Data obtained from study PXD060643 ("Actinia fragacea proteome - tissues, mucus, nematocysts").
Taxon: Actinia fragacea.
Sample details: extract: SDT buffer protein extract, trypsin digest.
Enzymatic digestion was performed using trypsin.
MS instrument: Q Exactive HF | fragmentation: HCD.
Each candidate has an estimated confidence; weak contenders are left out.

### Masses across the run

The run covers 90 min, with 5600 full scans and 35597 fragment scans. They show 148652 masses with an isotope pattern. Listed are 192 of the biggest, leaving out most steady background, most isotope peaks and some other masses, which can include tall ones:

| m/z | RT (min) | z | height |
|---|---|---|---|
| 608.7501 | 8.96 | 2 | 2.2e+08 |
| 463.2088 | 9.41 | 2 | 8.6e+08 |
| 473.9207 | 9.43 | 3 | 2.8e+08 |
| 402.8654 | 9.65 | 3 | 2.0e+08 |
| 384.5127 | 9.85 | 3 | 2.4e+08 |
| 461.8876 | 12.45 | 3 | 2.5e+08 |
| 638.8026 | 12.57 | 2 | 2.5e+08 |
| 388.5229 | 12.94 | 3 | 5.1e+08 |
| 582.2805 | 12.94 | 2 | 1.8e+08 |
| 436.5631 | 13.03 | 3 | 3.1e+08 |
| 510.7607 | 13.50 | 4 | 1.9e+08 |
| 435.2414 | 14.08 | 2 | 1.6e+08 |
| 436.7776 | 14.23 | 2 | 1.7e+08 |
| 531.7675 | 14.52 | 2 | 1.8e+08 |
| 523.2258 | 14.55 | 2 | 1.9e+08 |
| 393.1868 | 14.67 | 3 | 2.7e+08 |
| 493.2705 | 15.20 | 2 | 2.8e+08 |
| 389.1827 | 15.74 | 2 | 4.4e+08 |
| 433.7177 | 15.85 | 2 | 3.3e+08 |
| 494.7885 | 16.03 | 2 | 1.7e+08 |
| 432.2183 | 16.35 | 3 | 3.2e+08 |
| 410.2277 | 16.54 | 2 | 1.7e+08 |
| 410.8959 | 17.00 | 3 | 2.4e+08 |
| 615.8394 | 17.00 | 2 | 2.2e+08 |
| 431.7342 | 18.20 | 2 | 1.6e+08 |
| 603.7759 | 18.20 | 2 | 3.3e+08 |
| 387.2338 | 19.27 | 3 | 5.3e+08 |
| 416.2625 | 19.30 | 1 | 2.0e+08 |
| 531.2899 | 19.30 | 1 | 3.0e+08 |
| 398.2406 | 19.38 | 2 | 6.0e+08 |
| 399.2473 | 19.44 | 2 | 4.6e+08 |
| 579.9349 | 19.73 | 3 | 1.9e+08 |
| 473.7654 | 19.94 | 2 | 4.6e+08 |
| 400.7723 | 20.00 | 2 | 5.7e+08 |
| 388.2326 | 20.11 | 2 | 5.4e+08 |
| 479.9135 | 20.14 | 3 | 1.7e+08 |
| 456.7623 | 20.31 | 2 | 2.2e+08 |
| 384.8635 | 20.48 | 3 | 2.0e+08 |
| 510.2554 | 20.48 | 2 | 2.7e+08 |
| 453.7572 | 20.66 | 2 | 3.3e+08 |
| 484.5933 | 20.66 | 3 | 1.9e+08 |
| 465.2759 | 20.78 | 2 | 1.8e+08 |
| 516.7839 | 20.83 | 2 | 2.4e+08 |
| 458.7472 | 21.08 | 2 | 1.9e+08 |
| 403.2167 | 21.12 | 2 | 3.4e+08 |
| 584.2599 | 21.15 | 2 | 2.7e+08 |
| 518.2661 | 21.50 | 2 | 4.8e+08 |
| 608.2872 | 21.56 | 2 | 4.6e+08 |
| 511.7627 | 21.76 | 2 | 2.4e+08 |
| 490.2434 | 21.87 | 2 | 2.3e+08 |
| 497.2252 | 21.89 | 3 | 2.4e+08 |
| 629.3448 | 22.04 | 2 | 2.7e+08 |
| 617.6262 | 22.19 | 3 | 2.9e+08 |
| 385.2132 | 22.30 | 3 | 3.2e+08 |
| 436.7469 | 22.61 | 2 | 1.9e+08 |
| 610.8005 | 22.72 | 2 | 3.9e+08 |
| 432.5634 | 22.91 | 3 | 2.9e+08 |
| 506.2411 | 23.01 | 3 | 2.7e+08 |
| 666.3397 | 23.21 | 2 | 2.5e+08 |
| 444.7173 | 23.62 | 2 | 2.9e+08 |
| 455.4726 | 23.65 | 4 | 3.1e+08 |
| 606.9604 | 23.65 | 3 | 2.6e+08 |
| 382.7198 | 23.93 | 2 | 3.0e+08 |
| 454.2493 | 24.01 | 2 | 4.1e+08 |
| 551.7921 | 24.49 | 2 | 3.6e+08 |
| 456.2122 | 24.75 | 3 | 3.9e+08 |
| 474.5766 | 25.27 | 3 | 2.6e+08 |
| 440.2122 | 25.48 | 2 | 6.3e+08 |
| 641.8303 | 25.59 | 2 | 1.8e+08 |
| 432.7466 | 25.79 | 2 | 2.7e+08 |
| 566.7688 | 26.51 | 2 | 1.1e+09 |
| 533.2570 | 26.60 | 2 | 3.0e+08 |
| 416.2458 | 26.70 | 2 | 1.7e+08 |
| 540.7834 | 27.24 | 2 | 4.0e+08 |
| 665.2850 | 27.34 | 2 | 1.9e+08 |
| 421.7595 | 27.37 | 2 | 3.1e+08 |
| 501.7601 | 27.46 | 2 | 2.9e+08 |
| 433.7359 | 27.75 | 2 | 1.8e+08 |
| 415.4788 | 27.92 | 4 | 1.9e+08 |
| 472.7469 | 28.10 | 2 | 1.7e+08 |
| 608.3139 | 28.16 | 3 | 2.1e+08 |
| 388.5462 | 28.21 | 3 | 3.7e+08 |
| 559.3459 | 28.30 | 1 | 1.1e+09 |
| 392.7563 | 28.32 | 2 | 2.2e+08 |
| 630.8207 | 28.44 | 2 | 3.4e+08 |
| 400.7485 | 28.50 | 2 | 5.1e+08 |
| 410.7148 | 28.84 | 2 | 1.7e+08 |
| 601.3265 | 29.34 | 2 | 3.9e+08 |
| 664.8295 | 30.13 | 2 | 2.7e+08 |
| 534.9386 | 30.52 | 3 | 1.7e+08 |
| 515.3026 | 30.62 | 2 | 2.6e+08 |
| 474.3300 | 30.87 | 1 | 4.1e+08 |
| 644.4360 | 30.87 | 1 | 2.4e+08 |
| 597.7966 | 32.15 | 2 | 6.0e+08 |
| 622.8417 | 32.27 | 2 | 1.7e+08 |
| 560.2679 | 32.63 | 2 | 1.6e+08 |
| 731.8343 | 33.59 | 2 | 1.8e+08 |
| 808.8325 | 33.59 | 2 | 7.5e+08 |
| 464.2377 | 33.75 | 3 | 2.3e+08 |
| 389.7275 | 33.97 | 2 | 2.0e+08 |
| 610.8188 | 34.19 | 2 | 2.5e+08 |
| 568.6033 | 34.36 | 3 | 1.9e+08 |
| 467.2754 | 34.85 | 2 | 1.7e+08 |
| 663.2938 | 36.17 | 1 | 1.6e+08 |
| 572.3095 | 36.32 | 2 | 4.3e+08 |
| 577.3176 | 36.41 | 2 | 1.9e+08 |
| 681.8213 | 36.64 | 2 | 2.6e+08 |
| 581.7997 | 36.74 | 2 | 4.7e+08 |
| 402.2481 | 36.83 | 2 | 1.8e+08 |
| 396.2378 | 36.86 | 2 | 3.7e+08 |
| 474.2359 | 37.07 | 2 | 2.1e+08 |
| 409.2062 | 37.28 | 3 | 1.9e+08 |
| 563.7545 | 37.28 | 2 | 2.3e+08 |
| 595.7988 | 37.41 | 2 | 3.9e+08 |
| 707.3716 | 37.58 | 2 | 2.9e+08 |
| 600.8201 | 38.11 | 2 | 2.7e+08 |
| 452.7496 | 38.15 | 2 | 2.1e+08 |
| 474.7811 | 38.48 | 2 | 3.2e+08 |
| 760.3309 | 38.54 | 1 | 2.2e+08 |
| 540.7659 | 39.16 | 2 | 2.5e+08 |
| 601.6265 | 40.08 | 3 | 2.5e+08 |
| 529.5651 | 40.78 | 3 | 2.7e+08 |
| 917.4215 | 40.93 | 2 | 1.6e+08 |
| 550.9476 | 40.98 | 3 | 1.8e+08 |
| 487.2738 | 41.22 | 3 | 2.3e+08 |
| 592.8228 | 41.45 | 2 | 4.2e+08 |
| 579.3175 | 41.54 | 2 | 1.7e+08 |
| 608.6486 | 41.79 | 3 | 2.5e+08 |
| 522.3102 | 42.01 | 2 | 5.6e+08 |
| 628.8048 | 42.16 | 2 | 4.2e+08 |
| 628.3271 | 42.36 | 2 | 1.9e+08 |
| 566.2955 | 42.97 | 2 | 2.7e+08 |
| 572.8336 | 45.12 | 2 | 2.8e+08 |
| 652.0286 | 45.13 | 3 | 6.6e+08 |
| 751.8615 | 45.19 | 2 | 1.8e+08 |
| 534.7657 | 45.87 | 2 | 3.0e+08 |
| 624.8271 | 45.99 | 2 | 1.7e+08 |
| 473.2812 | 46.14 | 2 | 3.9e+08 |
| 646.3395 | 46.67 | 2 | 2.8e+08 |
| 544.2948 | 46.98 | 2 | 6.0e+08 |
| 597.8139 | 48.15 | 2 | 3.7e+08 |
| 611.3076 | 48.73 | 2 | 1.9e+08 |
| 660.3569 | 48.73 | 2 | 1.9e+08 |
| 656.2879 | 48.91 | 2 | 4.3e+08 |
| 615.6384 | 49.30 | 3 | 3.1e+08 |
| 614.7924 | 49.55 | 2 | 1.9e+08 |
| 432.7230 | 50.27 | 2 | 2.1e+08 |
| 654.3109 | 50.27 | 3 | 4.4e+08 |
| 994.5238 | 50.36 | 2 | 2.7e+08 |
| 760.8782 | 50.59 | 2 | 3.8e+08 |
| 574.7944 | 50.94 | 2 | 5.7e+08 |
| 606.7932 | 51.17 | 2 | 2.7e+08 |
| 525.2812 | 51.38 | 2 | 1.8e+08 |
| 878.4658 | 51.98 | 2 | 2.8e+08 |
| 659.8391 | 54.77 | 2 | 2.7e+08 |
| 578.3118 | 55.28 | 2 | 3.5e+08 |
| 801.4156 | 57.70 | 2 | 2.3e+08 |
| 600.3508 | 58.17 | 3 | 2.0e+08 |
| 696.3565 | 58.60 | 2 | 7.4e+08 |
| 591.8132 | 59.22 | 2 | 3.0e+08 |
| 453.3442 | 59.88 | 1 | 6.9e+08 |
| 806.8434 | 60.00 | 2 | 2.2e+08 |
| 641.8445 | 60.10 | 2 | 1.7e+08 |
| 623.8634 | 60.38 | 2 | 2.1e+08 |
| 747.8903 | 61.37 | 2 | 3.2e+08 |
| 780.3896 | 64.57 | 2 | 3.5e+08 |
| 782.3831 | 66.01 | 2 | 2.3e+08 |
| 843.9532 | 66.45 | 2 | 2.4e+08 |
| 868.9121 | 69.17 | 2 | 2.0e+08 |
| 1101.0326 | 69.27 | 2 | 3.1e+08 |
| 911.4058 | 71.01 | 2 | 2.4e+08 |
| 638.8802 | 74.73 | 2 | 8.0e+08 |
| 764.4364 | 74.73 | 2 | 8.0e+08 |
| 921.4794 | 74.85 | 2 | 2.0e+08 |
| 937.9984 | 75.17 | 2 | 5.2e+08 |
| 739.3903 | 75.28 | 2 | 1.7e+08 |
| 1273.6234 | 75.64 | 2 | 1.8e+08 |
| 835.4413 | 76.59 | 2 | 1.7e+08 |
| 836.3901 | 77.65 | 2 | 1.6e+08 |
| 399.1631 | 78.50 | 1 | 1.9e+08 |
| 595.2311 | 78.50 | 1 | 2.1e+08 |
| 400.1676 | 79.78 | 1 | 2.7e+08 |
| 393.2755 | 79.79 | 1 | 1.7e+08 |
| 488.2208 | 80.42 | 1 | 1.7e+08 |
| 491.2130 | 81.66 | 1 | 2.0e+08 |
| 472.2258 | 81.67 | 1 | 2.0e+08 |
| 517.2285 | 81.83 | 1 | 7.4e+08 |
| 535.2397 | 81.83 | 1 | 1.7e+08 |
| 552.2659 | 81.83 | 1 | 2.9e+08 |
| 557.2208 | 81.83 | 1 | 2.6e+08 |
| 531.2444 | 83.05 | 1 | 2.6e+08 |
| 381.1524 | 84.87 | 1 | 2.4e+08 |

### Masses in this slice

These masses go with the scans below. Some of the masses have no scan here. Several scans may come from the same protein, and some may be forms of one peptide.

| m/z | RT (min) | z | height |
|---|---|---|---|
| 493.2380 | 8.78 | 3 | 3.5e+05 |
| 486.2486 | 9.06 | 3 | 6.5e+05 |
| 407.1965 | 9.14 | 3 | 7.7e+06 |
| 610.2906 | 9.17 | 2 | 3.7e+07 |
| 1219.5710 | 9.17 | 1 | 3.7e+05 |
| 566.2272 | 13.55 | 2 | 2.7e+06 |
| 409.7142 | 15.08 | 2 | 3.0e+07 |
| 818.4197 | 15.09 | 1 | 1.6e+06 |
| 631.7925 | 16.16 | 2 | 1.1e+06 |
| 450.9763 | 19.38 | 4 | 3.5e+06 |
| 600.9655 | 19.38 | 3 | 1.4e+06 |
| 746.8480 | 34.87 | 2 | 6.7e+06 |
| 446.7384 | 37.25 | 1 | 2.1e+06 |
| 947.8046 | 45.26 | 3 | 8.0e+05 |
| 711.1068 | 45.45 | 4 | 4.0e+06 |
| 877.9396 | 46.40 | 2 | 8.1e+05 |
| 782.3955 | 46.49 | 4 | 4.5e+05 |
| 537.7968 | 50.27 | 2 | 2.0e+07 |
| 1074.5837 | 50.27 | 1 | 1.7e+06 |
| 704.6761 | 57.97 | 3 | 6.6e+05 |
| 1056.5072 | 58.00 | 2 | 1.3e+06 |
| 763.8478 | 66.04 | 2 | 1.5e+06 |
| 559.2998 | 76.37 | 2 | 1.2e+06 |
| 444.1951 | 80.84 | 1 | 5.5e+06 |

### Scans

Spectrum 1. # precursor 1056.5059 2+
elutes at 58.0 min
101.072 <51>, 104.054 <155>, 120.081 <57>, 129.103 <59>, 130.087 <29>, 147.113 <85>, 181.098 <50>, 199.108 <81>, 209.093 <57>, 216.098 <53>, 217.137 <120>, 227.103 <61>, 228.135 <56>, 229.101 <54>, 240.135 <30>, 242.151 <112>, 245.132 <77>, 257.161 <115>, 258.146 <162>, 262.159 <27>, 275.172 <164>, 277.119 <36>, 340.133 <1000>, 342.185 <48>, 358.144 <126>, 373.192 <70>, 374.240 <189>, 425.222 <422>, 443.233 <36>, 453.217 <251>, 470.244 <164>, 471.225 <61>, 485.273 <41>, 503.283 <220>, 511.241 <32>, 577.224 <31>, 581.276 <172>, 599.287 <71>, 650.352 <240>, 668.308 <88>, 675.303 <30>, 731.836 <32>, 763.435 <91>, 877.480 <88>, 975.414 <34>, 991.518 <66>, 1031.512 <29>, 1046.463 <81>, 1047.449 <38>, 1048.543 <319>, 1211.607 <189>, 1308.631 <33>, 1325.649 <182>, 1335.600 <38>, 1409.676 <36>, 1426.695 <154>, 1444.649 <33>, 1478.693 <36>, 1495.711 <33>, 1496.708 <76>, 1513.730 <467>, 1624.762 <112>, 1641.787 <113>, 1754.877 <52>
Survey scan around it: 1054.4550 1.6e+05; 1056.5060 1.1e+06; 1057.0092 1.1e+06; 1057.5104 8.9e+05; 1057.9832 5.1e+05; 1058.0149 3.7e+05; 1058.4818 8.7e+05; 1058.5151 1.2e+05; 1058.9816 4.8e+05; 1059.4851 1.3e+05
Assignments: {"147.113": "y1 +K", "275.172": "y2 +Q", "374.240": "y3 +V", "503.283": "y4 +E", "650.352": "y5 +F", "763.435": "y6 +L", "877.480": "y7 +N", "991.518": "y8 +N", "1048.543": "y9 +G", "1211.607": "y10 +Y", "1325.649": "y11 +N", "1426.695": "y12 +T", "1513.730": "y13 +S", "1641.787": "y14 +Q", "1754.877": "y15 +L", "227.103": "b2 +EP", "358.144": "b3 +M", "471.225": "b4 +L", "599.287": "b5 +Q", "129.103": "y1-H2O", "130.087": "y1-NH3", "257.161": "y2-H2O", "258.146": "y2-NH3", "485.273": "y4-H2O", "1031.512": "y9-NH3", "1308.631": "y11-NH3", "1409.676": "y12-NH3", "1495.711": "y13-H2O", "1496.708": "y13-NH3", "1624.762": "y14-NH3", "209.093": "b2-H2O", "340.133": "b3-H2O", "453.217": "b4-H2O", "581.276": "b5-H2O", "668.308": "b6-H2O", "1046.463": "b9-H2O", "1047.449": "b9-NH3", "1444.649": "b13-H2O", "199.108": "a2", "443.233": "a4", "216.098": "internal QS", "217.137": "internal ML-CO", "228.135": "internal NL", "229.101": "internal PM", "242.151": "internal LQ", "245.132": "internal ML", "277.119": "internal FE", "342.185": "internal PML", "373.192": "internal MLQ", "470.244": "internal PMLQ", "101.072": "imm(Q)", "104.054": "imm(M)", "120.081": "imm(F)"}
Candidate peptides: {"EPMLQSTNYGNNLFEVQK": "99%"}
From: Spectrin beta chain (LOC116290061, A0A6P8HCV3, Actinia tenebrosa)

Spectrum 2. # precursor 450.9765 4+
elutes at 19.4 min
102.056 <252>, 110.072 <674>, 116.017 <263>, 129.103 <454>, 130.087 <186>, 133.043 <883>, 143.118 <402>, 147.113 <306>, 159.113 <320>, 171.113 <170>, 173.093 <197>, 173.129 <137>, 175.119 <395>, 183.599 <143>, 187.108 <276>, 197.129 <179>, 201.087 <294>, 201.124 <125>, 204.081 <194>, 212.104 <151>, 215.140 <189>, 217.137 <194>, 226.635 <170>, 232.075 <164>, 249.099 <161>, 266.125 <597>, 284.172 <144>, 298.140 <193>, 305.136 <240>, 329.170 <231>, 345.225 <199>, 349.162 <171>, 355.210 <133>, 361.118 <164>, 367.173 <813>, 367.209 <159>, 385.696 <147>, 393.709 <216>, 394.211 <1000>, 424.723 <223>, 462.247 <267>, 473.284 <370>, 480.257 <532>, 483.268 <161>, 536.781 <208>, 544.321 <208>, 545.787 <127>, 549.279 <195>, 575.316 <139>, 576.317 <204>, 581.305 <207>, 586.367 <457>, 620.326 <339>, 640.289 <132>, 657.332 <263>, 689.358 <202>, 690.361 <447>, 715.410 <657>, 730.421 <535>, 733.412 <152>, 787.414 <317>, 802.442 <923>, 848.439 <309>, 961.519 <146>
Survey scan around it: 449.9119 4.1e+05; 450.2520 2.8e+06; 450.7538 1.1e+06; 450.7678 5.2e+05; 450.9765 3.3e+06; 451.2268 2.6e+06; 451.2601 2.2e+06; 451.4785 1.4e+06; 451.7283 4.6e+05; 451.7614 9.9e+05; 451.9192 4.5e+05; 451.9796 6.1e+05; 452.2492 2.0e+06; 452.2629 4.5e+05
Assignments: {"147.113": "y1 +K", "284.172": "y2 +H", "355.210": "y3 +A", "483.268": "y4 +Q", "620.326": "y5 +H", "733.412": "y6 +I", "367.209": "y6^2", "848.439": "y7 +D", "424.723": "y7^2", "961.519": "y8 +I", "545.787": "y9^2 +E", "581.305": "y10^2 +A", "266.125": "b2 +HQ", "367.173": "b3 +T", "480.257": "b4 +L", "640.289": "b5 +C[+57.0215]", "129.103": "y1-H2O", "130.087": "y1-NH3", "536.781": "y9-H2O^2", "249.099": "b2-NH3", "349.162": "b3-H2O", "462.247": "b4-H2O", "361.118": "internal C[+57.0215]AE", "102.056": "imm(E)", "110.072": "imm(H)", "133.043": "imm(C(cam))"}
Candidate peptides: {"HQTLC[+57.0215]AEIDIHQAHK": "99%"}
From: Spectrin beta chain (LOC116290061, A0A6P8HCV3, Actinia tenebrosa)
Likely co-fragmented peptide: VSELQAVR/2 at m/z 451.26, with y1 175.119, b2 187.108, y3 345.225, y4 473.284, y5 586.367, y6 715.410, y7 802.442

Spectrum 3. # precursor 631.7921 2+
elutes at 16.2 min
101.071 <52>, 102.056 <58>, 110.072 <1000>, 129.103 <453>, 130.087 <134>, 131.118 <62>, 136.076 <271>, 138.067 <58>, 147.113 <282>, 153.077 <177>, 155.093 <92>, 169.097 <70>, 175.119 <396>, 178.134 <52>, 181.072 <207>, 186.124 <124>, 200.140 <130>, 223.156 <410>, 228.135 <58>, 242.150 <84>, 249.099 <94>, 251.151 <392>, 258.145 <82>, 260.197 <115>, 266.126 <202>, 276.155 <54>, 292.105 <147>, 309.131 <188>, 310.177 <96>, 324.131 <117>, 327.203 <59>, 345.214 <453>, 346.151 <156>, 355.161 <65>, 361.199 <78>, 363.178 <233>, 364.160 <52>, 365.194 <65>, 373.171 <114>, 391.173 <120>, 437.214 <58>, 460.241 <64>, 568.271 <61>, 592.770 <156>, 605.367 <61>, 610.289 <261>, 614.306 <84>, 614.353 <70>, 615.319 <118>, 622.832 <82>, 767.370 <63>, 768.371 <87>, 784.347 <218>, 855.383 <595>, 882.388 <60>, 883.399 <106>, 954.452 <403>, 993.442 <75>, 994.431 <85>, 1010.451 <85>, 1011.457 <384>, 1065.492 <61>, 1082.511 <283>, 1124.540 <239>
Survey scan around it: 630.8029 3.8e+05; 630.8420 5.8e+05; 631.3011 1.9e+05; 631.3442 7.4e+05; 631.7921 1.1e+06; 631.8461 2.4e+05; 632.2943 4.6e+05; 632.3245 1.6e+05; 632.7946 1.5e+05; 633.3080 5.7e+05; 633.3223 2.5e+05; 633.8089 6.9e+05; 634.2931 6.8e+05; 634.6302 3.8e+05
Assignments: {"175.119": "y1 +R", "568.271": "y4 +ETY", "784.347": "y6 +SE", "855.383": "y7 +A", "954.452": "y8 +V", "1082.511": "y9 +Q", "181.072": "b1 +[+43.0058]-H", "309.131": "b2 +Q", "1065.492": "y9-NH3", "292.105": "b2-NH3", "391.173": "b3-NH3", "153.077": "a1", "258.145": "internal VAS", "101.071": "imm(Q)", "102.056": "imm(E)", "110.072": "imm(H)", "136.076": "imm(Y)"}
Candidate peptides: {"[+43.0058]-HQVASEETYR": "85%", "anything else": "15%"}
From: Spectrin beta chain (LOC116290061, A0A6P8HCV3, Actinia tenebrosa)

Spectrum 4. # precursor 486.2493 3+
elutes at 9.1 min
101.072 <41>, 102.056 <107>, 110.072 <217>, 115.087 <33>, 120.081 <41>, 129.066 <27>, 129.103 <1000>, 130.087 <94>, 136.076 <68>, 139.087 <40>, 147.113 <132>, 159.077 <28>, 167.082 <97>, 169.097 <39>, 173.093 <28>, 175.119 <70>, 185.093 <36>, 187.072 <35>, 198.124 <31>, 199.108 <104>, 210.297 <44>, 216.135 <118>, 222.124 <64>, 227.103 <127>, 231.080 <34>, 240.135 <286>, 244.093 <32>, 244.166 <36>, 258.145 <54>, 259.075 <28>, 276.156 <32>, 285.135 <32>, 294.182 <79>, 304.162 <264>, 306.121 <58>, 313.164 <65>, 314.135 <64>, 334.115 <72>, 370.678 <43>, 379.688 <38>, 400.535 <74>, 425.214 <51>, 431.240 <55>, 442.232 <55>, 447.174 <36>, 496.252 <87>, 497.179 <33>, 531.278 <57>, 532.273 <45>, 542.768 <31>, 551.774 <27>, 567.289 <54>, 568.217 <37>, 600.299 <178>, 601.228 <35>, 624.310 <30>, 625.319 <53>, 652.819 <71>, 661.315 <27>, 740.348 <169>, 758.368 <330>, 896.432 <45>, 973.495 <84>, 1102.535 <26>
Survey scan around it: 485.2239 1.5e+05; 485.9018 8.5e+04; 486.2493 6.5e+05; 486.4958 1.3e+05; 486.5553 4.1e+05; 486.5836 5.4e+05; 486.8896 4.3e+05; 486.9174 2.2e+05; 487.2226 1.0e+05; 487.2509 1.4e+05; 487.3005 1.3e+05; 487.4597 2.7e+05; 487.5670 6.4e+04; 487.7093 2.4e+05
Assignments: {"175.119": "y1 +R", "304.162": "y2 +E", "532.273": "y4 +ID", "661.315": "y5 +E", "758.368": "y6 +P", "379.688": "y6^2", "973.495": "y8 +SK", "1102.535": "y9 +E", "551.774": "y9^2", "600.299": "y10^2 +P", "400.535": "y10^3", "258.145": "b2 +EK", "542.768": "y9-H2O^2", "240.135": "b2-H2O", "169.097": "b3-H2O^2", "102.056": "a1", "314.135": "internal PES", "442.232": "internal KPES"}
Candidate peptides: {"EKPESKPEIDER": "99%"}
From: Spectrin beta chain (LOC116290061, A0A6P8HCV3, Actinia tenebrosa)

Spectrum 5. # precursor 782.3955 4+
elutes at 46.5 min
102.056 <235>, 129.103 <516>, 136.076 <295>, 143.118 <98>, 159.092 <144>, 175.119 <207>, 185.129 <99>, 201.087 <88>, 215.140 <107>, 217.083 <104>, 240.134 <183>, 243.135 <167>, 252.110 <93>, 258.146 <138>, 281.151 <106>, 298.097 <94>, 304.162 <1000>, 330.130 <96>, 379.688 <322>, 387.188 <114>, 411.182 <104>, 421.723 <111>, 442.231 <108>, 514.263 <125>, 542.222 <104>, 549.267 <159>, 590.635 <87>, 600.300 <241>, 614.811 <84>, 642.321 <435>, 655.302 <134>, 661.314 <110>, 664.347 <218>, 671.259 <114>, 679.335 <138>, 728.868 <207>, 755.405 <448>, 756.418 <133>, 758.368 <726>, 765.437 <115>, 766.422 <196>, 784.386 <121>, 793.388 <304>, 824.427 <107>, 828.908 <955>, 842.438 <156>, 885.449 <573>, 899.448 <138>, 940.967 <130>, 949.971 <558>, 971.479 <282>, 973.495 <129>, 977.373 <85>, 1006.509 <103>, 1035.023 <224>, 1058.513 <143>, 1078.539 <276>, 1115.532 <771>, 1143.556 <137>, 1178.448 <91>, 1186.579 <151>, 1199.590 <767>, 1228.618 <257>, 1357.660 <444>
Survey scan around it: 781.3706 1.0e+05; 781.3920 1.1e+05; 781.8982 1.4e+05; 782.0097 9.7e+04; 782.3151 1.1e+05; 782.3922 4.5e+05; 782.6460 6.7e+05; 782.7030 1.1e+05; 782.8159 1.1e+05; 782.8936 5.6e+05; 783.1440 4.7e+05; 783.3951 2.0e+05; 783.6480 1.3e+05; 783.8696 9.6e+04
Relative to scan 4, the neutral mass is about 1669.83 Da heavier. Shared peaks include scan 4's y1, y2, y5, y6, y6^2, y8 and y10^2.
Assignments: {"175.119": "y1 +R", "304.162": "y2 +E", "661.314": "y5 +EID", "758.368": "y6 +P", "379.688": "y6^2", "973.495": "y8 +SK", "1199.590": "y10 +PE", "600.300": "y10^2", "664.347": "y11^2 +K", "728.868": "y12^2 +E", "793.388": "y13^2 +Q[+0.9840]", "828.908": "y14^2 +A", "885.449": "y15^2 +I", "590.635": "y15^3", "949.971": "y16^2 +E", "1006.509": "y17^2 +L", "1035.023": "y18^2 +G", "1078.539": "y19^2 +S", "1186.579": "y21^2 +SE", "514.263": "b4", "642.321": "b5 +Q", "755.405": "b6 +I", "842.438": "b7 +S", "421.723": "b7^2", "971.479": "b8 +E", "1058.513": "b9 +S", "1115.532": "b10 +G", "1228.618": "b11 +L", "614.811": "b11^2", "1357.660": "b12 +E", "679.335": "b12^2", "784.386": "y13-H2O^2", "940.967": "y16-H2O^2", "824.427": "b7-H2O", "549.267": "b10-H2O^2", "102.056": "a1", "185.129": "internal IA", "201.087": "internal AQ[+0.9840]", "215.140": "internal LE-CO", "217.083": "internal SE", "240.134": "internal EK-H2O", "243.135": "internal LE", "258.146": "internal EK", "330.130": "internal AQ[+0.9840]E", "387.188": "internal Q[+0.9840]EK", "442.231": "internal KPES"}
Candidate peptides: {"ERLDQISESGLEIAQ[+0.9840]EKPESKPEIDER": "98%"}
From: Spectrin beta chain (LOC116290061, A0A6P8HCV3, Actinia tenebrosa)

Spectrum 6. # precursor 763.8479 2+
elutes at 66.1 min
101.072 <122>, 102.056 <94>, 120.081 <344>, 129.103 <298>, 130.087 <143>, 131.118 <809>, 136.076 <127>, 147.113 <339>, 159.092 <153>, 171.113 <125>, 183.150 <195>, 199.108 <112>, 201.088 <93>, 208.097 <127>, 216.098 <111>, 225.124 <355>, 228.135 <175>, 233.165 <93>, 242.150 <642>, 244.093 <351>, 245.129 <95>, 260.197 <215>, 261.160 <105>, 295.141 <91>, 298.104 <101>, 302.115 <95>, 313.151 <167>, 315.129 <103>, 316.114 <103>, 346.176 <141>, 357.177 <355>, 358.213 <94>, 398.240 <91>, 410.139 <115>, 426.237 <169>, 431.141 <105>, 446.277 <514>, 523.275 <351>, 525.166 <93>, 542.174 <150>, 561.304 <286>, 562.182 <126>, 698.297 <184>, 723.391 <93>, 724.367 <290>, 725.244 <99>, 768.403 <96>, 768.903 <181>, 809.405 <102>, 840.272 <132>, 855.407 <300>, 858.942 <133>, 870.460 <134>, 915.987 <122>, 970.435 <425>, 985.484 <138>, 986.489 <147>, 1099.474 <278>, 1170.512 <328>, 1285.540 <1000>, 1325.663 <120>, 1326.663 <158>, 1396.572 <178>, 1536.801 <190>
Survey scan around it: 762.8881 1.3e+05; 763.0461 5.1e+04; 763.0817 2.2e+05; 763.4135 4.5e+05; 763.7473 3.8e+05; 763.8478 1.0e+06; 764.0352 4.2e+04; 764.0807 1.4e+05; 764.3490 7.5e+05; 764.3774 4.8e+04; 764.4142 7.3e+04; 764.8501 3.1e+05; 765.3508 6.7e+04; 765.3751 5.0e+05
Assignments: {"147.113": "y1 +K", "260.197": "y2 +L", "446.277": "y3 +W", "561.304": "y4 +D", "724.367": "y5 +Y", "855.407": "y6 +M", "970.435": "y7 +D", "1099.474": "y8 +E", "1170.512": "y9 +A", "1285.540": "y10 +D", "242.150": "b2 +IQ", "357.177": "b3 +D", "129.103": "y1-H2O", "130.087": "y1-NH3", "1396.572": "y11-NH3", "698.297": "y11-H2O^2", "225.124": "b2-NH3", "201.088": "internal AE", "216.098": "internal QD-CO", "244.093": "internal QD", "298.104": "internal DAE-H2O", "302.115": "internal DW", "315.129": "internal QDA", "316.114": "internal DAE", "410.139": "internal DMY", "431.141": "internal DAED", "525.166": "internal DMYD", "101.072": "imm(Q)", "102.056": "imm(E)", "136.076": "imm(Y)", "159.092": "imm(W)"}
Candidate peptides: {"IQDAEDMYDWLK": "99%"}
From: Spectrin beta chain (LOC116290061, A0A6P8HCV3, Actinia tenebrosa)

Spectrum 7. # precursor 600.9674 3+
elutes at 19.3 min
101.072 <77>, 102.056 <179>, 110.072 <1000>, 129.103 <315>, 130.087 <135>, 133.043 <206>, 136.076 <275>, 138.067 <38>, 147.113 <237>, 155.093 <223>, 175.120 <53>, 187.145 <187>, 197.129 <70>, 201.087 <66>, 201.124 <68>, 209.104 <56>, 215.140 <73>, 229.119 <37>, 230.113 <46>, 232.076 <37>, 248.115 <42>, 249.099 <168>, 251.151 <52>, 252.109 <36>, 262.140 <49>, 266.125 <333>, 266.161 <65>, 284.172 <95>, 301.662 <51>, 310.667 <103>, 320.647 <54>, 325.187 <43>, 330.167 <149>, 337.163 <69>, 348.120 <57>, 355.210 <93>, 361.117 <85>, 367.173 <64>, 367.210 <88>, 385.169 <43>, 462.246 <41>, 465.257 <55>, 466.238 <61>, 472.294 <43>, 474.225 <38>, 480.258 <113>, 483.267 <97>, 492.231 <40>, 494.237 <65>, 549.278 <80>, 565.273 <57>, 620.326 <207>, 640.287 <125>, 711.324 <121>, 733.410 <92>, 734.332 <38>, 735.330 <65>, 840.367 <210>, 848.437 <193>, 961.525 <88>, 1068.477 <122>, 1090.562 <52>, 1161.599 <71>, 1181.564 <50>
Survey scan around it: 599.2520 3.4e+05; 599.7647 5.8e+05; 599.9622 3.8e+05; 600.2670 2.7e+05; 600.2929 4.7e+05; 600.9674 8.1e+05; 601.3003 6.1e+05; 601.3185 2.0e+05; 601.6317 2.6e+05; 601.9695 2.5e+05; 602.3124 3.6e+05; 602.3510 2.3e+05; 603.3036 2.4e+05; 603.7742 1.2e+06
The same neutral mass as scan 2, in a different charge state and at about the same time. Shared peaks include scan 2's y2, y3, y4, y5, y6, y6^2, y7 and y8.
Assignments: {"147.113": "y1 +K", "284.172": "y2 +H", "355.210": "y3 +A", "483.267": "y4 +Q", "620.326": "y5 +H", "310.667": "y5^2", "733.410": "y6 +I", "367.210": "y6^2", "848.437": "y7 +D", "961.525": "y8 +I", "1090.562": "y9 +E", "1161.599": "y10 +A", "266.125": "b2 +HQ", "367.173": "b3 +T", "480.258": "b4 +L", "640.287": "b5 +C[+57.0215]", "320.647": "b5^2", "711.324": "b6 +A", "840.367": "b7 +E", "1068.477": "b9 +ID", "1181.564": "b10 +I", "129.103": "y1-H2O", "130.087": "y1-NH3", "266.161": "y2-H2O", "465.257": "y4-H2O", "466.238": "y4-NH3", "248.115": "b2-H2O", "249.099": "b2-NH3", "462.246": "b4-H2O", "187.145": "internal TL-CO", "197.129": "internal TL-H2O", "201.087": "internal AE", "201.124": "internal ID-CO", "209.104": "internal AH", "215.140": "internal TL", "229.119": "internal ID", "230.113": "internal QT", "232.076": "internal C[+57.0215]A", "251.151": "internal IH", "337.163": "internal HQA", "361.117": "internal C[+57.0215]AE", "494.237": "internal DIHQ", "101.072": "imm(Q)", "102.056": "imm(E)", "110.072": "imm(H)", "133.043": "imm(C(cam))"}
Candidate peptides: {"HQTLC[+57.0215]AEIDIHQAHK": "99%"}
From: Spectrin beta chain (LOC116290061, A0A6P8HCV3, Actinia tenebrosa)

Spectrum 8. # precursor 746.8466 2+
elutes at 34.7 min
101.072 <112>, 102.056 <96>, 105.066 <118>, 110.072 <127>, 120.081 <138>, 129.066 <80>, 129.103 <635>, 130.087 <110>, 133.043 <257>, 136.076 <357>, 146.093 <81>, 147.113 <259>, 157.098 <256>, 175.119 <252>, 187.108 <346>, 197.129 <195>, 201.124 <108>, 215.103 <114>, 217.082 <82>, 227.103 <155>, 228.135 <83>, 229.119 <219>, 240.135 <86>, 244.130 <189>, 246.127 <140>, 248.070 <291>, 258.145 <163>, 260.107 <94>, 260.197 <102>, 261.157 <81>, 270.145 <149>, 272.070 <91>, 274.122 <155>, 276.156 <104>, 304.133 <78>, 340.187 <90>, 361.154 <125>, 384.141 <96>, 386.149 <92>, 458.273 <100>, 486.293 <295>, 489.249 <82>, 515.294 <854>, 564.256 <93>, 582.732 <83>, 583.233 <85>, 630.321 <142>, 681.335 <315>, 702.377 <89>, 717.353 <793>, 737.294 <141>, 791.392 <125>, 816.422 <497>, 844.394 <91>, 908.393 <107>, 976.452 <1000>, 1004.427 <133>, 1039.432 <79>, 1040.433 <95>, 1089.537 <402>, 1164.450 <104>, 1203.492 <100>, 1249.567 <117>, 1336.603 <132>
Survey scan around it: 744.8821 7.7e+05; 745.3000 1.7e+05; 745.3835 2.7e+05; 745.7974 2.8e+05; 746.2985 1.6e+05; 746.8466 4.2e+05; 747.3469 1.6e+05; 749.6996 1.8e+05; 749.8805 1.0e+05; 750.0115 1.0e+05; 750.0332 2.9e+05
Assignments: {"147.113": "y1 +K", "276.156": "y2 +E", "791.392": "y6", "215.103": "b2 +DV", "129.103": "y1-H2O", "130.087": "y1-NH3", "258.145": "y2-H2O", "187.108": "a2", "102.056": "imm(E)"}
Candidate peptides: {"DVDDEKSWIEEK": "65%", "anything else": "35%"}
From: Spectrin beta chain (LOC116290061, A0A6P8HCV3, Actinia tenebrosa), if the peptide is right

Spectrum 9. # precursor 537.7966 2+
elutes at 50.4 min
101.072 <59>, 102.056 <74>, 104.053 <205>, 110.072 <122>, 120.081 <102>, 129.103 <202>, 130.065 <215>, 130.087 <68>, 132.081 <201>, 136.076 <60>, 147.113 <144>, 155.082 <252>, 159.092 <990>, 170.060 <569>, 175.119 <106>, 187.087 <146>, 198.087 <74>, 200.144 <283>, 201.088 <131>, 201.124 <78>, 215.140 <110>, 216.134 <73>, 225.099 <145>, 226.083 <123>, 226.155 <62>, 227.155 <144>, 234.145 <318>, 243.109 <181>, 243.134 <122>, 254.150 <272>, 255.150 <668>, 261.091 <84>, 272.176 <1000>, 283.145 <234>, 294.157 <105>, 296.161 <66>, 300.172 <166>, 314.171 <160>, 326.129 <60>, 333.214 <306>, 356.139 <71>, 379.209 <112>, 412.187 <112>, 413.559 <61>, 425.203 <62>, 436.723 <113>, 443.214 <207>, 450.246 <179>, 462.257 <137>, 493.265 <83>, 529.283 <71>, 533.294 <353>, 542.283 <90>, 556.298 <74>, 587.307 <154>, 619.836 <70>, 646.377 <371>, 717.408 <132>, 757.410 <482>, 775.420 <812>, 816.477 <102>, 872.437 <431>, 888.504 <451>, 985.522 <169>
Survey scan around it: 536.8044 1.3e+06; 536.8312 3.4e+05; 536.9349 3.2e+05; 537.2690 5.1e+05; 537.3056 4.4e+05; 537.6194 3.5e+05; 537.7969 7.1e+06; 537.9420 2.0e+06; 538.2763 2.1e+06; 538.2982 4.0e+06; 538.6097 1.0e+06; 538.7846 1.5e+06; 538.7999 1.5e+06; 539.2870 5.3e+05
Assignments: {"147.113": "y1 +K", "234.145": "y2 +S", "333.214": "y3 +V", "462.257": "y4 +E", "533.294": "y5 +A", "646.377": "y6 +L", "775.420": "y7 +E", "888.504": "y8 +L", "300.172": "b2 +WL", "129.103": "y1-H2O", "130.087": "y1-NH3", "216.134": "y2-H2O", "757.410": "y7-H2O", "379.209": "y7-H2O^2", "272.176": "a2", "529.283": "precursor-NH3^2", "201.088": "internal AE", "215.140": "internal LE-CO", "243.134": "internal LE", "296.161": "internal ELA-H2O", "314.171": "internal ELA", "443.214": "internal ELAE", "102.056": "imm(E)", "159.092": "imm(W)"}
Candidate peptides: {"WLELAEVSK": "99%"}
From: Spectrin beta chain (LOC116290061, A0A6P8HCV3, Actinia tenebrosa)

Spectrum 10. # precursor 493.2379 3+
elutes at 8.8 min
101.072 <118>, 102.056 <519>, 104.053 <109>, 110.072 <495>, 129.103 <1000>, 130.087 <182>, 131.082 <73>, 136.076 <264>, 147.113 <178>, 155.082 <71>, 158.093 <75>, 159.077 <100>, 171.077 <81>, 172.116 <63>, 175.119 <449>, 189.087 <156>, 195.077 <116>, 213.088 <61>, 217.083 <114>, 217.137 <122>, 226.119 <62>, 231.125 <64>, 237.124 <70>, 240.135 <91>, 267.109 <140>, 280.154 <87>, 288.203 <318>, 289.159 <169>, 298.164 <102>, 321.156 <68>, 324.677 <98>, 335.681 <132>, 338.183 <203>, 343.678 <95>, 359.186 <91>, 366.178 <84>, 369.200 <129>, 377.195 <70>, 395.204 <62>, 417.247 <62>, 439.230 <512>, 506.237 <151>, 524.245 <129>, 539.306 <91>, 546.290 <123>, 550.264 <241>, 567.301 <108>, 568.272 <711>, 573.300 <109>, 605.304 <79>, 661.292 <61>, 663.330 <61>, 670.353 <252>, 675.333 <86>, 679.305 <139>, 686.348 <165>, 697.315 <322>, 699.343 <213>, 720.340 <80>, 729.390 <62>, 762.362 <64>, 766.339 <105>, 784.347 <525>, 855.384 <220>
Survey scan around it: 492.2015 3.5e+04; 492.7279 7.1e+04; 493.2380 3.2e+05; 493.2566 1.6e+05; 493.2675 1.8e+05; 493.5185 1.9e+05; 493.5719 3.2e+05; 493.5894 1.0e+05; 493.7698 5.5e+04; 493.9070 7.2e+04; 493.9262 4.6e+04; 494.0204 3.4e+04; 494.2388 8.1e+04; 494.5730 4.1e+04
Against scan 3, the neutral mass is about 215.12 Da heavier. The peaks in common include that scan's y1, y4, y6 and y7. Shifted by that mass: scan 3's b2 to 524.245 (b4 here).
Assignments: {"175.119": "y1 +R", "338.183": "y2 +Y", "439.230": "y3 +T", "568.272": "y4 +E", "697.315": "y5 +E", "784.347": "y6 +S", "855.384": "y7 +A", "395.204": "b3 +EKH", "524.245": "b4 +Q[+0.9840]", "158.093": "y1-NH3", "321.156": "y2-NH3", "550.264": "y4-H2O", "679.305": "y5-H2O", "766.339": "y6-H2O", "240.135": "b2-H2O", "377.195": "b3-H2O", "506.237": "b4-H2O", "605.304": "b5-H2O", "102.056": "a1", "131.082": "internal AS-CO", "159.077": "internal AS", "189.087": "internal SE-CO", "217.083": "internal SE", "267.109": "internal HQ[+0.9840]", "366.178": "internal HQ[+0.9840]V", "110.072": "imm(H)", "136.076": "imm(Y)"}
Candidate peptides: {"EKHQ[+0.9840]VASEETYR": "99%"}
From: Spectrin beta chain (LOC116290061, A0A6P8HCV3, Actinia tenebrosa)

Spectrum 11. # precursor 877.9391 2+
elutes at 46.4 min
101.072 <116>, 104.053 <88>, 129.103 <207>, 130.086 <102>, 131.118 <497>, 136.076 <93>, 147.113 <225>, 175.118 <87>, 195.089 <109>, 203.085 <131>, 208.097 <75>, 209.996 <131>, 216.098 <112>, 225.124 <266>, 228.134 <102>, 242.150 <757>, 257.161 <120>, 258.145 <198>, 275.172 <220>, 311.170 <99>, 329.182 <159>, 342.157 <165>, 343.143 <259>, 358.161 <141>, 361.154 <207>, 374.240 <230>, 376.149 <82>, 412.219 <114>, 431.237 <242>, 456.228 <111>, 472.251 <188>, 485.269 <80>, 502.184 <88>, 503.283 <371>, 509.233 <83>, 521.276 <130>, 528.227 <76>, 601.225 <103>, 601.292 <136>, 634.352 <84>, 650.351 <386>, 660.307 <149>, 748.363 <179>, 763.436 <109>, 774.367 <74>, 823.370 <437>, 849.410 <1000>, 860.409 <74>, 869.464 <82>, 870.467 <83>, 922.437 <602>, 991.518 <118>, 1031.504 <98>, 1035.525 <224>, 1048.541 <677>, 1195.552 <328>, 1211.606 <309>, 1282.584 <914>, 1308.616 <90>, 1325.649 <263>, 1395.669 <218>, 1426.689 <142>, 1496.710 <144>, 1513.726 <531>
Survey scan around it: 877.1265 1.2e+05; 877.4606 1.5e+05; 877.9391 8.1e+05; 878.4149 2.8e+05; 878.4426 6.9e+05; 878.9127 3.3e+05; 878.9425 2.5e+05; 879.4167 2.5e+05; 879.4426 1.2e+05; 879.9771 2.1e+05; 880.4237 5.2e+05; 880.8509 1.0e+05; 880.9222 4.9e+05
Compared with scan 1, this peptide measures about 357.13 Da lighter. Shared peaks include scan 1's y5, y6, y8, y9, y10, y11, y12 and y13. Shifted by that mass: that scan's b5 to 242.150 (b2 here).
Assignments: {"147.113": "y1 +K", "275.172": "y2 +Q", "374.240": "y3 +V", "503.283": "y4 +E", "650.351": "y5 +F", "763.436": "y6 +L", "991.518": "y8 +NN", "1048.541": "y9 +G", "1211.606": "y10 +Y", "1325.649": "y11 +N", "1426.689": "y12 +T", "1513.726": "y13 +S", "242.150": "b2 +LQ", "329.182": "b3 +S", "129.103": "y1-H2O", "130.086": "y1-NH3", "257.161": "y2-H2O", "258.145": "y2-NH3", "485.269": "y4-H2O", "1308.616": "y11-NH3", "1496.710": "y13-NH3", "748.363": "y13-H2O^2", "225.124": "b2-NH3", "311.170": "b3-H2O", "412.219": "b4-H2O", "216.098": "internal QS", "228.134": "internal NL", "101.072": "imm(Q)", "136.076": "imm(Y)"}
Candidate peptides: {"LQSTNYGNNLFEVQK": "99%"}
From: Spectrin beta chain (LOC116290061, A0A6P8HCV3, Actinia tenebrosa)

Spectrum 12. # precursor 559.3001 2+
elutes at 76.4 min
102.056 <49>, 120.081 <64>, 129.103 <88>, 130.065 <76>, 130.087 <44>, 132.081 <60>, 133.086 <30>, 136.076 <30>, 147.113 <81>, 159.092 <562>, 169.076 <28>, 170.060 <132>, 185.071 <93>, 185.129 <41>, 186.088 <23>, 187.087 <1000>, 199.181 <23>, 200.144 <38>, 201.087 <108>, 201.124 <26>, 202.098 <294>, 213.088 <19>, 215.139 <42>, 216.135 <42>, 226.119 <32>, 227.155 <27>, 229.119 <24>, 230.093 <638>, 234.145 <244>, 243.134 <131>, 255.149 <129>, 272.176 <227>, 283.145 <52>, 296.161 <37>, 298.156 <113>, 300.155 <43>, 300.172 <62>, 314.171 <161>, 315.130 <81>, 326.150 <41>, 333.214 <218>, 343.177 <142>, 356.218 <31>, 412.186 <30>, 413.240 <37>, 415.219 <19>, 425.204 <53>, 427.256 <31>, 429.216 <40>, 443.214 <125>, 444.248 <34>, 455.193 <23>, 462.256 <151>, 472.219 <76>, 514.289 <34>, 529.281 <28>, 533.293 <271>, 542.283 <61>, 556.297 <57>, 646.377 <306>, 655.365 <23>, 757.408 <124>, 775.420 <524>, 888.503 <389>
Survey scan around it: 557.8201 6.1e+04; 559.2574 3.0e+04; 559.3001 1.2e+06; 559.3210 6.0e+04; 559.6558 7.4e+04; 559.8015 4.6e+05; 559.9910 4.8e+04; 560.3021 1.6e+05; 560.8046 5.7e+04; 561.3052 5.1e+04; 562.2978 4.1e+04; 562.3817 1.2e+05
Compared with scan 9, the neutral mass is about 43.01 Da heavier. The peaks in common include scan 9's y1, y2, y3, y4, y5, y6, y7 and y8. Shifted by that mass: that scan's b2 to 343.177.
Assignments: {"147.113": "y1 +K", "234.145": "y2 +S", "333.214": "y3 +V", "462.256": "y4 +E", "533.293": "y5 +A", "646.377": "y6 +L", "775.420": "y7 +E", "888.503": "y8 +L", "230.093": "b1 +[+43.0058]-W", "343.177": "b2 +L", "472.219": "b3 +E", "129.103": "y1-H2O", "130.087": "y1-NH3", "216.135": "y2-H2O", "444.248": "y4-H2O", "757.408": "y7-H2O", "202.098": "a1", "185.129": "internal LA", "201.087": "internal AE", "201.124": "internal EV-CO", "215.139": "internal LE-CO", "229.119": "internal EV", "243.134": "internal LE", "296.161": "internal ELA-H2O", "300.155": "internal AEV", "314.171": "internal ELA", "356.218": "internal LEL", "413.240": "internal LAEV", "427.256": "internal LELA", "443.214": "internal ELAE", "102.056": "imm(E)", "159.092": "imm(W)"}
Candidate peptides: {"[+43.0058]-WLELAEVSK": "70%", "anything else": "30%"}
From: Spectrin beta chain (LOC116290061, A0A6P8HCV3, Actinia tenebrosa), if the peptide is right

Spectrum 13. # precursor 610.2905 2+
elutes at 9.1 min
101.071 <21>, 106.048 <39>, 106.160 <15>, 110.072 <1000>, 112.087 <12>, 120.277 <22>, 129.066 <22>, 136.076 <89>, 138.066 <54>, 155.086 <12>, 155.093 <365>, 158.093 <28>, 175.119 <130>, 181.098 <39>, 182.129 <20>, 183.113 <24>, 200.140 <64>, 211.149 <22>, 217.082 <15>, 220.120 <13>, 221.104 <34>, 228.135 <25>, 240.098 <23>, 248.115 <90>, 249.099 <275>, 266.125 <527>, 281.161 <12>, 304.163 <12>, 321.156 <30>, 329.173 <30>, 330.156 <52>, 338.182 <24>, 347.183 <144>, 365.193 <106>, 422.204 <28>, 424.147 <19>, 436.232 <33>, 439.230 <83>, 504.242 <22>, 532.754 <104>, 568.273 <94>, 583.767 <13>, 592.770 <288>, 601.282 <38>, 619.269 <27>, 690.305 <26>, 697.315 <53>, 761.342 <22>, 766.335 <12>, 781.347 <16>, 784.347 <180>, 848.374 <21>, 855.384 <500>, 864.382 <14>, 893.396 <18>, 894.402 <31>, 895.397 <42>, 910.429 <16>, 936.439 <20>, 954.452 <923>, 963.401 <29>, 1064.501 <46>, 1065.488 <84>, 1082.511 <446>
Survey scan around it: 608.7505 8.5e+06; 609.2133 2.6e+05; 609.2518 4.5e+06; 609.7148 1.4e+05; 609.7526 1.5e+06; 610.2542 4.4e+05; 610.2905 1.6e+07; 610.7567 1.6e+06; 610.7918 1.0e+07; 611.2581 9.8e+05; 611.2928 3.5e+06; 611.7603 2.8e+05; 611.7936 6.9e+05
Against scan 3, the neutral mass is about 43.00 Da lighter. Shared peaks include that scan's y1, y4, y6, y7, y8 and y9. Shifted by that mass: that scan's b2 to 266.125.
Assignments: {"175.119": "y1 +R", "338.182": "y2 +Y", "439.230": "y3 +T", "568.273": "y4 +E", "697.315": "y5 +E", "784.347": "y6 +S", "855.384": "y7 +A", "954.452": "y8 +V", "1082.511": "y9 +Q", "266.125": "b2 +HQ", "365.193": "b3 +V", "436.232": "b4 +A", "781.347": "b7 +SEE", "158.093": "y1-NH3", "321.156": "y2-NH3", "422.204": "y3-NH3", "766.335": "y6-H2O", "936.439": "y8-H2O", "1064.501": "y9-H2O", "1065.488": "y9-NH3", "532.754": "y9-H2O^2", "248.115": "b2-H2O", "249.099": "b2-NH3", "347.183": "b3-H2O", "864.382": "b8-H2O", "601.282": "precursor-H2O^2", "200.140": "internal QV-CO", "217.082": "internal SE", "228.135": "internal QV", "101.071": "imm(Q)", "110.072": "imm(H)", "112.087": "imm(R-NH3)", "136.076": "imm(Y)"}
Candidate peptides: {"HQVASEETYR": "99%"}
From: Spectrin beta chain (LOC116290061, A0A6P8HCV3, Actinia tenebrosa)

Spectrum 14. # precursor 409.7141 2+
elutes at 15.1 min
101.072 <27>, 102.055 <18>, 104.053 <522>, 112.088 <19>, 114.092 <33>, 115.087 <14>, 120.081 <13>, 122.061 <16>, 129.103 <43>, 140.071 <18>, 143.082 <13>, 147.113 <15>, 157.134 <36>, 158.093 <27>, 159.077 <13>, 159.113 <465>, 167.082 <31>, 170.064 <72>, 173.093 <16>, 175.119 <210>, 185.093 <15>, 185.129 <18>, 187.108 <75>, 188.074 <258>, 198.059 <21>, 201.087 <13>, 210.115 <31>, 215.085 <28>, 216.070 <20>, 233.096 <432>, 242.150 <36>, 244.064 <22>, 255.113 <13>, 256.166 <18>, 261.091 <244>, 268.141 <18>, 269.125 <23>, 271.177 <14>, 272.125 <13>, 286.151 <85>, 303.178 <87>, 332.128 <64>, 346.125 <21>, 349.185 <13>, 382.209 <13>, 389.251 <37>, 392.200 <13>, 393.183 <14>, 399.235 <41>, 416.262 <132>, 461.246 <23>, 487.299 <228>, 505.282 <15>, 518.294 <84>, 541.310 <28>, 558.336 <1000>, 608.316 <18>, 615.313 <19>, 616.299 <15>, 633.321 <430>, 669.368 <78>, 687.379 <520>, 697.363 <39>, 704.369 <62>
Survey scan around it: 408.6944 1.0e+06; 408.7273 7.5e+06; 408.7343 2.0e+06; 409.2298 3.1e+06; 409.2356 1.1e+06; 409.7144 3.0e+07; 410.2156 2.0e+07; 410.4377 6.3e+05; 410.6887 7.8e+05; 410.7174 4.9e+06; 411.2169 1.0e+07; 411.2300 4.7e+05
Assignments: {"175.119": "y1 +R", "303.178": "y2 +Q", "416.262": "y3 +L", "487.299": "y4 +A", "558.336": "y5 +A", "687.379": "y6 +E", "261.091": "b2 +ME", "332.128": "b3 +A", "158.093": "y1-NH3", "286.151": "y2-NH3", "399.235": "y3-NH3", "541.310": "y5-NH3", "669.368": "y6-H2O", "233.096": "a2", "115.087": "internal AA-CO", "143.082": "internal AA", "157.134": "internal AL-CO", "173.093": "internal EA-CO", "185.129": "internal AL", "201.087": "internal EA", "242.150": "internal LQ", "256.166": "internal AAL", "272.125": "internal EAA", "101.072": "imm(Q)", "102.055": "imm(E)", "104.053": "imm(M)", "112.088": "imm(R-NH3)"}
Candidate peptides: {"MEAALQR": "99%"}
From: Spectrin beta chain (LOC116290061, A0A6P8HCV3, Actinia tenebrosa)

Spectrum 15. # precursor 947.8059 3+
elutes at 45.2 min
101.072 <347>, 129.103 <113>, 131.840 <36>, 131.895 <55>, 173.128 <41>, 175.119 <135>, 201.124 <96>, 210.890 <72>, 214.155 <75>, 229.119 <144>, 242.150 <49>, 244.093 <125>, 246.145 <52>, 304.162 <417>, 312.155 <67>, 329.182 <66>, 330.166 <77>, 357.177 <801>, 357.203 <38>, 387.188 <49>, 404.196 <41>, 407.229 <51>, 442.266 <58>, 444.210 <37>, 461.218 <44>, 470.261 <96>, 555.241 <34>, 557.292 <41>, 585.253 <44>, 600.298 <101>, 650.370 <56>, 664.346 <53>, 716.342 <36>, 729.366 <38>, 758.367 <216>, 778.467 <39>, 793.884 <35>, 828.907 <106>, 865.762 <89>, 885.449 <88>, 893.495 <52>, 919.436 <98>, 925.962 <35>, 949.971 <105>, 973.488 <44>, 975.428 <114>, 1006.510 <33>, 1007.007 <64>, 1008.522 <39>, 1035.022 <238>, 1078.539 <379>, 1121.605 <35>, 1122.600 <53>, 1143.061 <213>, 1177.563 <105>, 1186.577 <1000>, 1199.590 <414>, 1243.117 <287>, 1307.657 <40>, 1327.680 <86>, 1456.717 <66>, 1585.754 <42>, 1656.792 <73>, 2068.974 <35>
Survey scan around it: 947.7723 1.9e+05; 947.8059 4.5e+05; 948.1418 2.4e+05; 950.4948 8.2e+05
Compared with scan 5, this peptide measures about 285.16 Da lighter. Recurring here: that scan's y11^2, y14^2, y15^2, y16^2, y17^2, y18^2, y19^2 and y21^2. Moved by the same mass: that scan's b7 to 557.292 (b5 here).
Assignments: {"175.119": "y1 +R", "304.162": "y2 +E", "758.367": "y6", "973.488": "y8 +SK", "1199.590": "y10 +PE", "600.298": "y10^2", "1327.680": "y11 +K", "664.346": "y11^2", "1456.717": "y12 +E", "1656.792": "y14 +AQ[+0.9840]", "828.907": "y14^2", "885.449": "y15^2 +I", "949.971": "y16^2 +E", "1006.510": "y17^2 +L", "1035.022": "y18^2 +G", "1078.539": "y19^2 +S", "1143.061": "y20^2 +E", "1186.577": "y21^2 +S", "1243.117": "y22^2 +I", "229.119": "b2 +LD", "357.177": "b3 +Q", "470.261": "b4 +I", "557.292": "b5 +S", "1177.563": "y21-H2O^2", "925.962": "b17-H2O^2", "201.124": "a2", "329.182": "a3", "442.266": "a4", "214.155": "internal QI-CO", "242.150": "internal QI", "244.093": "internal DQ", "312.155": "internal ISE-H2O", "330.166": "internal ISE", "387.188": "internal Q[+0.9840]EK", "444.210": "internal DQIS", "101.072": "imm(Q)", "1007.007": "y17^2 iso1"}
Candidate peptides: {"LDQISESGLEIAQ[+0.9840]EKPESKPEIDER": "98%"}
From: Spectrin beta chain (LOC116290061, A0A6P8HCV3, Actinia tenebrosa)

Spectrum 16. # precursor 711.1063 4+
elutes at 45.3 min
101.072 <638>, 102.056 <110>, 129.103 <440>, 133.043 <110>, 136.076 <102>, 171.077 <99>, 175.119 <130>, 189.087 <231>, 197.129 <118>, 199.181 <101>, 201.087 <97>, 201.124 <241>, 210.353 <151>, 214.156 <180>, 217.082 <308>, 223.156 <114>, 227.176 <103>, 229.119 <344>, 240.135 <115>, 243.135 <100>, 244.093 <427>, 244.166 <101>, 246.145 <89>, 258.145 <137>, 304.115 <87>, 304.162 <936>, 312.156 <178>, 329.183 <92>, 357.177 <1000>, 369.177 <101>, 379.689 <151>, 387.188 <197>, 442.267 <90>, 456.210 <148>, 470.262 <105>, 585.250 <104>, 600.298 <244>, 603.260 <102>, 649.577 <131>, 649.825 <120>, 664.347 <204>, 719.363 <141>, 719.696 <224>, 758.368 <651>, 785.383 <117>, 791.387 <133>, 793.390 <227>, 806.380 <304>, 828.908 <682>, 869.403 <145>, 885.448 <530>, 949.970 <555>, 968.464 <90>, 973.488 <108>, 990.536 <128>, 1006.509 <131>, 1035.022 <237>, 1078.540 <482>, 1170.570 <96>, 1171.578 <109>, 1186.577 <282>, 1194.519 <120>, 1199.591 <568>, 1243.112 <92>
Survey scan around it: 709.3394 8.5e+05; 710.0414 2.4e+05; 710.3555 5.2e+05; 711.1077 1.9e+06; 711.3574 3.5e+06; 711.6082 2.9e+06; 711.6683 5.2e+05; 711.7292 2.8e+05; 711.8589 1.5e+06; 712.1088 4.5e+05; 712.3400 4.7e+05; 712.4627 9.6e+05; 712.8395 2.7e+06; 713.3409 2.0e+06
Same neutral mass as scan 15, at another charge and at about the same time. The peaks in common include scan 15's y14^2, y15^2, y16^2, y17^2, y18^2, y19^2, y21^2 and y22^2.
Assignments: {"175.119": "y1 +R", "304.162": "y2 +E", "758.368": "y6", "379.689": "y6^2", "973.488": "y8 +SK", "1199.591": "y10 +PE", "600.298": "y10^2", "664.347": "y11^2 +K", "793.390": "y13^2 +Q[+0.9840]E", "828.908": "y14^2 +A", "885.448": "y15^2 +I", "949.970": "y16^2 +E", "1006.509": "y17^2 +L", "1035.022": "y18^2 +G", "1078.540": "y19^2 +S", "719.363": "y19^3", "1186.577": "y21^2 +SE", "791.387": "y21^3", "1243.112": "y22^2 +I", "229.119": "b2 +LD", "357.177": "b3 +Q", "470.262": "b4 +I", "201.124": "a2", "329.183": "a3", "442.267": "a4", "189.087": "internal SE-CO", "201.087": "internal AQ[+0.9840]", "217.082": "internal SE", "240.135": "internal EK-H2O", "243.135": "internal LE", "244.093": "internal DQ", "258.145": "internal EK", "304.115": "internal SES", "369.177": "internal Q[+0.9840]EK-H2O", "387.188": "internal Q[+0.9840]EK", "101.072": "imm(Q)", "102.056": "imm(E)", "719.696": "y19^3 iso1"}
Candidate peptides: {"LDQISESGLEIAQ[+0.9840]EKPESKPEIDER": "98%"}
From: Spectrin beta chain (LOC116290061, A0A6P8HCV3, Actinia tenebrosa)

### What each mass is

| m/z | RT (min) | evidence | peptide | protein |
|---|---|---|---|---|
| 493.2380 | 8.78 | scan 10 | EKHQ[+0.9840]VASEETYR | Spectrin beta chain (A0A6P8HCV3) |
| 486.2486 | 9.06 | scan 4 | EKPESKPEIDER | Spectrin beta chain (A0A6P8HCV3) |
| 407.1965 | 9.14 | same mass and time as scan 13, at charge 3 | HQVASEETYR | Spectrin beta chain (A0A6P8HCV3) |
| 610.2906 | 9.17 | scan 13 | HQVASEETYR | Spectrin beta chain (A0A6P8HCV3) |
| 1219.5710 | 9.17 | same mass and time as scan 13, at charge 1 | HQVASEETYR | Spectrin beta chain (A0A6P8HCV3) |
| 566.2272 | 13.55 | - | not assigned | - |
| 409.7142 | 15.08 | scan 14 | MEAALQR | Spectrin beta chain (A0A6P8HCV3) |
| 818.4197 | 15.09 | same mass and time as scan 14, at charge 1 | MEAALQR | Spectrin beta chain (A0A6P8HCV3) |
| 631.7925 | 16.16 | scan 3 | [+43.0058]-HQVASEETYR | Spectrin beta chain (A0A6P8HCV3) |
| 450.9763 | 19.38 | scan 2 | HQTLC[+57.0215]AEIDIHQAHK | Spectrin beta chain (A0A6P8HCV3) |
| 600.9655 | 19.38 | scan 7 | HQTLC[+57.0215]AEIDIHQAHK | Spectrin beta chain (A0A6P8HCV3) |
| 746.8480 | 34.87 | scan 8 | DVDDEKSWIEEK (uncertain) | Spectrin beta chain (A0A6P8HCV3), if the peptide is right |
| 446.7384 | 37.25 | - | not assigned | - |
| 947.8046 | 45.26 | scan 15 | LDQISESGLEIAQ[+0.9840]EKPESKPEIDER | Spectrin beta chain (A0A6P8HCV3) |
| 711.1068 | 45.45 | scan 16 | LDQISESGLEIAQ[+0.9840]EKPESKPEIDER | Spectrin beta chain (A0A6P8HCV3) |
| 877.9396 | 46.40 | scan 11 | LQSTNYGNNLFEVQK | Spectrin beta chain (A0A6P8HCV3) |
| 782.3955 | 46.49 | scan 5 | ERLDQISESGLEIAQ[+0.9840]EKPESKPEIDER | Spectrin beta chain (A0A6P8HCV3) |
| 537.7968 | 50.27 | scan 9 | WLELAEVSK | Spectrin beta chain (A0A6P8HCV3) |
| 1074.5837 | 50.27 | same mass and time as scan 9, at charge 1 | WLELAEVSK | Spectrin beta chain (A0A6P8HCV3) |
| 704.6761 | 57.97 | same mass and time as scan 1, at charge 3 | EPMLQSTNYGNNLFEVQK | Spectrin beta chain (A0A6P8HCV3) |
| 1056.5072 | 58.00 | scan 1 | EPMLQSTNYGNNLFEVQK | Spectrin beta chain (A0A6P8HCV3) |
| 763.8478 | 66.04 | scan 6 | IQDAEDMYDWLK | Spectrin beta chain (A0A6P8HCV3) |
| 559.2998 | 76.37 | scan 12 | [+43.0058]-WLELAEVSK (uncertain) | Spectrin beta chain (A0A6P8HCV3), if the peptide is right |
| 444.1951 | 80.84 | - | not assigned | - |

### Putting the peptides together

- Scans 1, 2, 3, 4, 5, 6, 7, 9, 10, 11, 13, 14, 15 and 16: 11 peptides of Spectrin beta chain (LOC116290061, A0A6P8HCV3, Actinia tenebrosa). These scans cover residues 1309-1315, 1326-1349, 1373-1399, 1407-1415, 1551-1568 and 1573-1587 of its 2363 residues. Scans 8 and 12 may belong here too.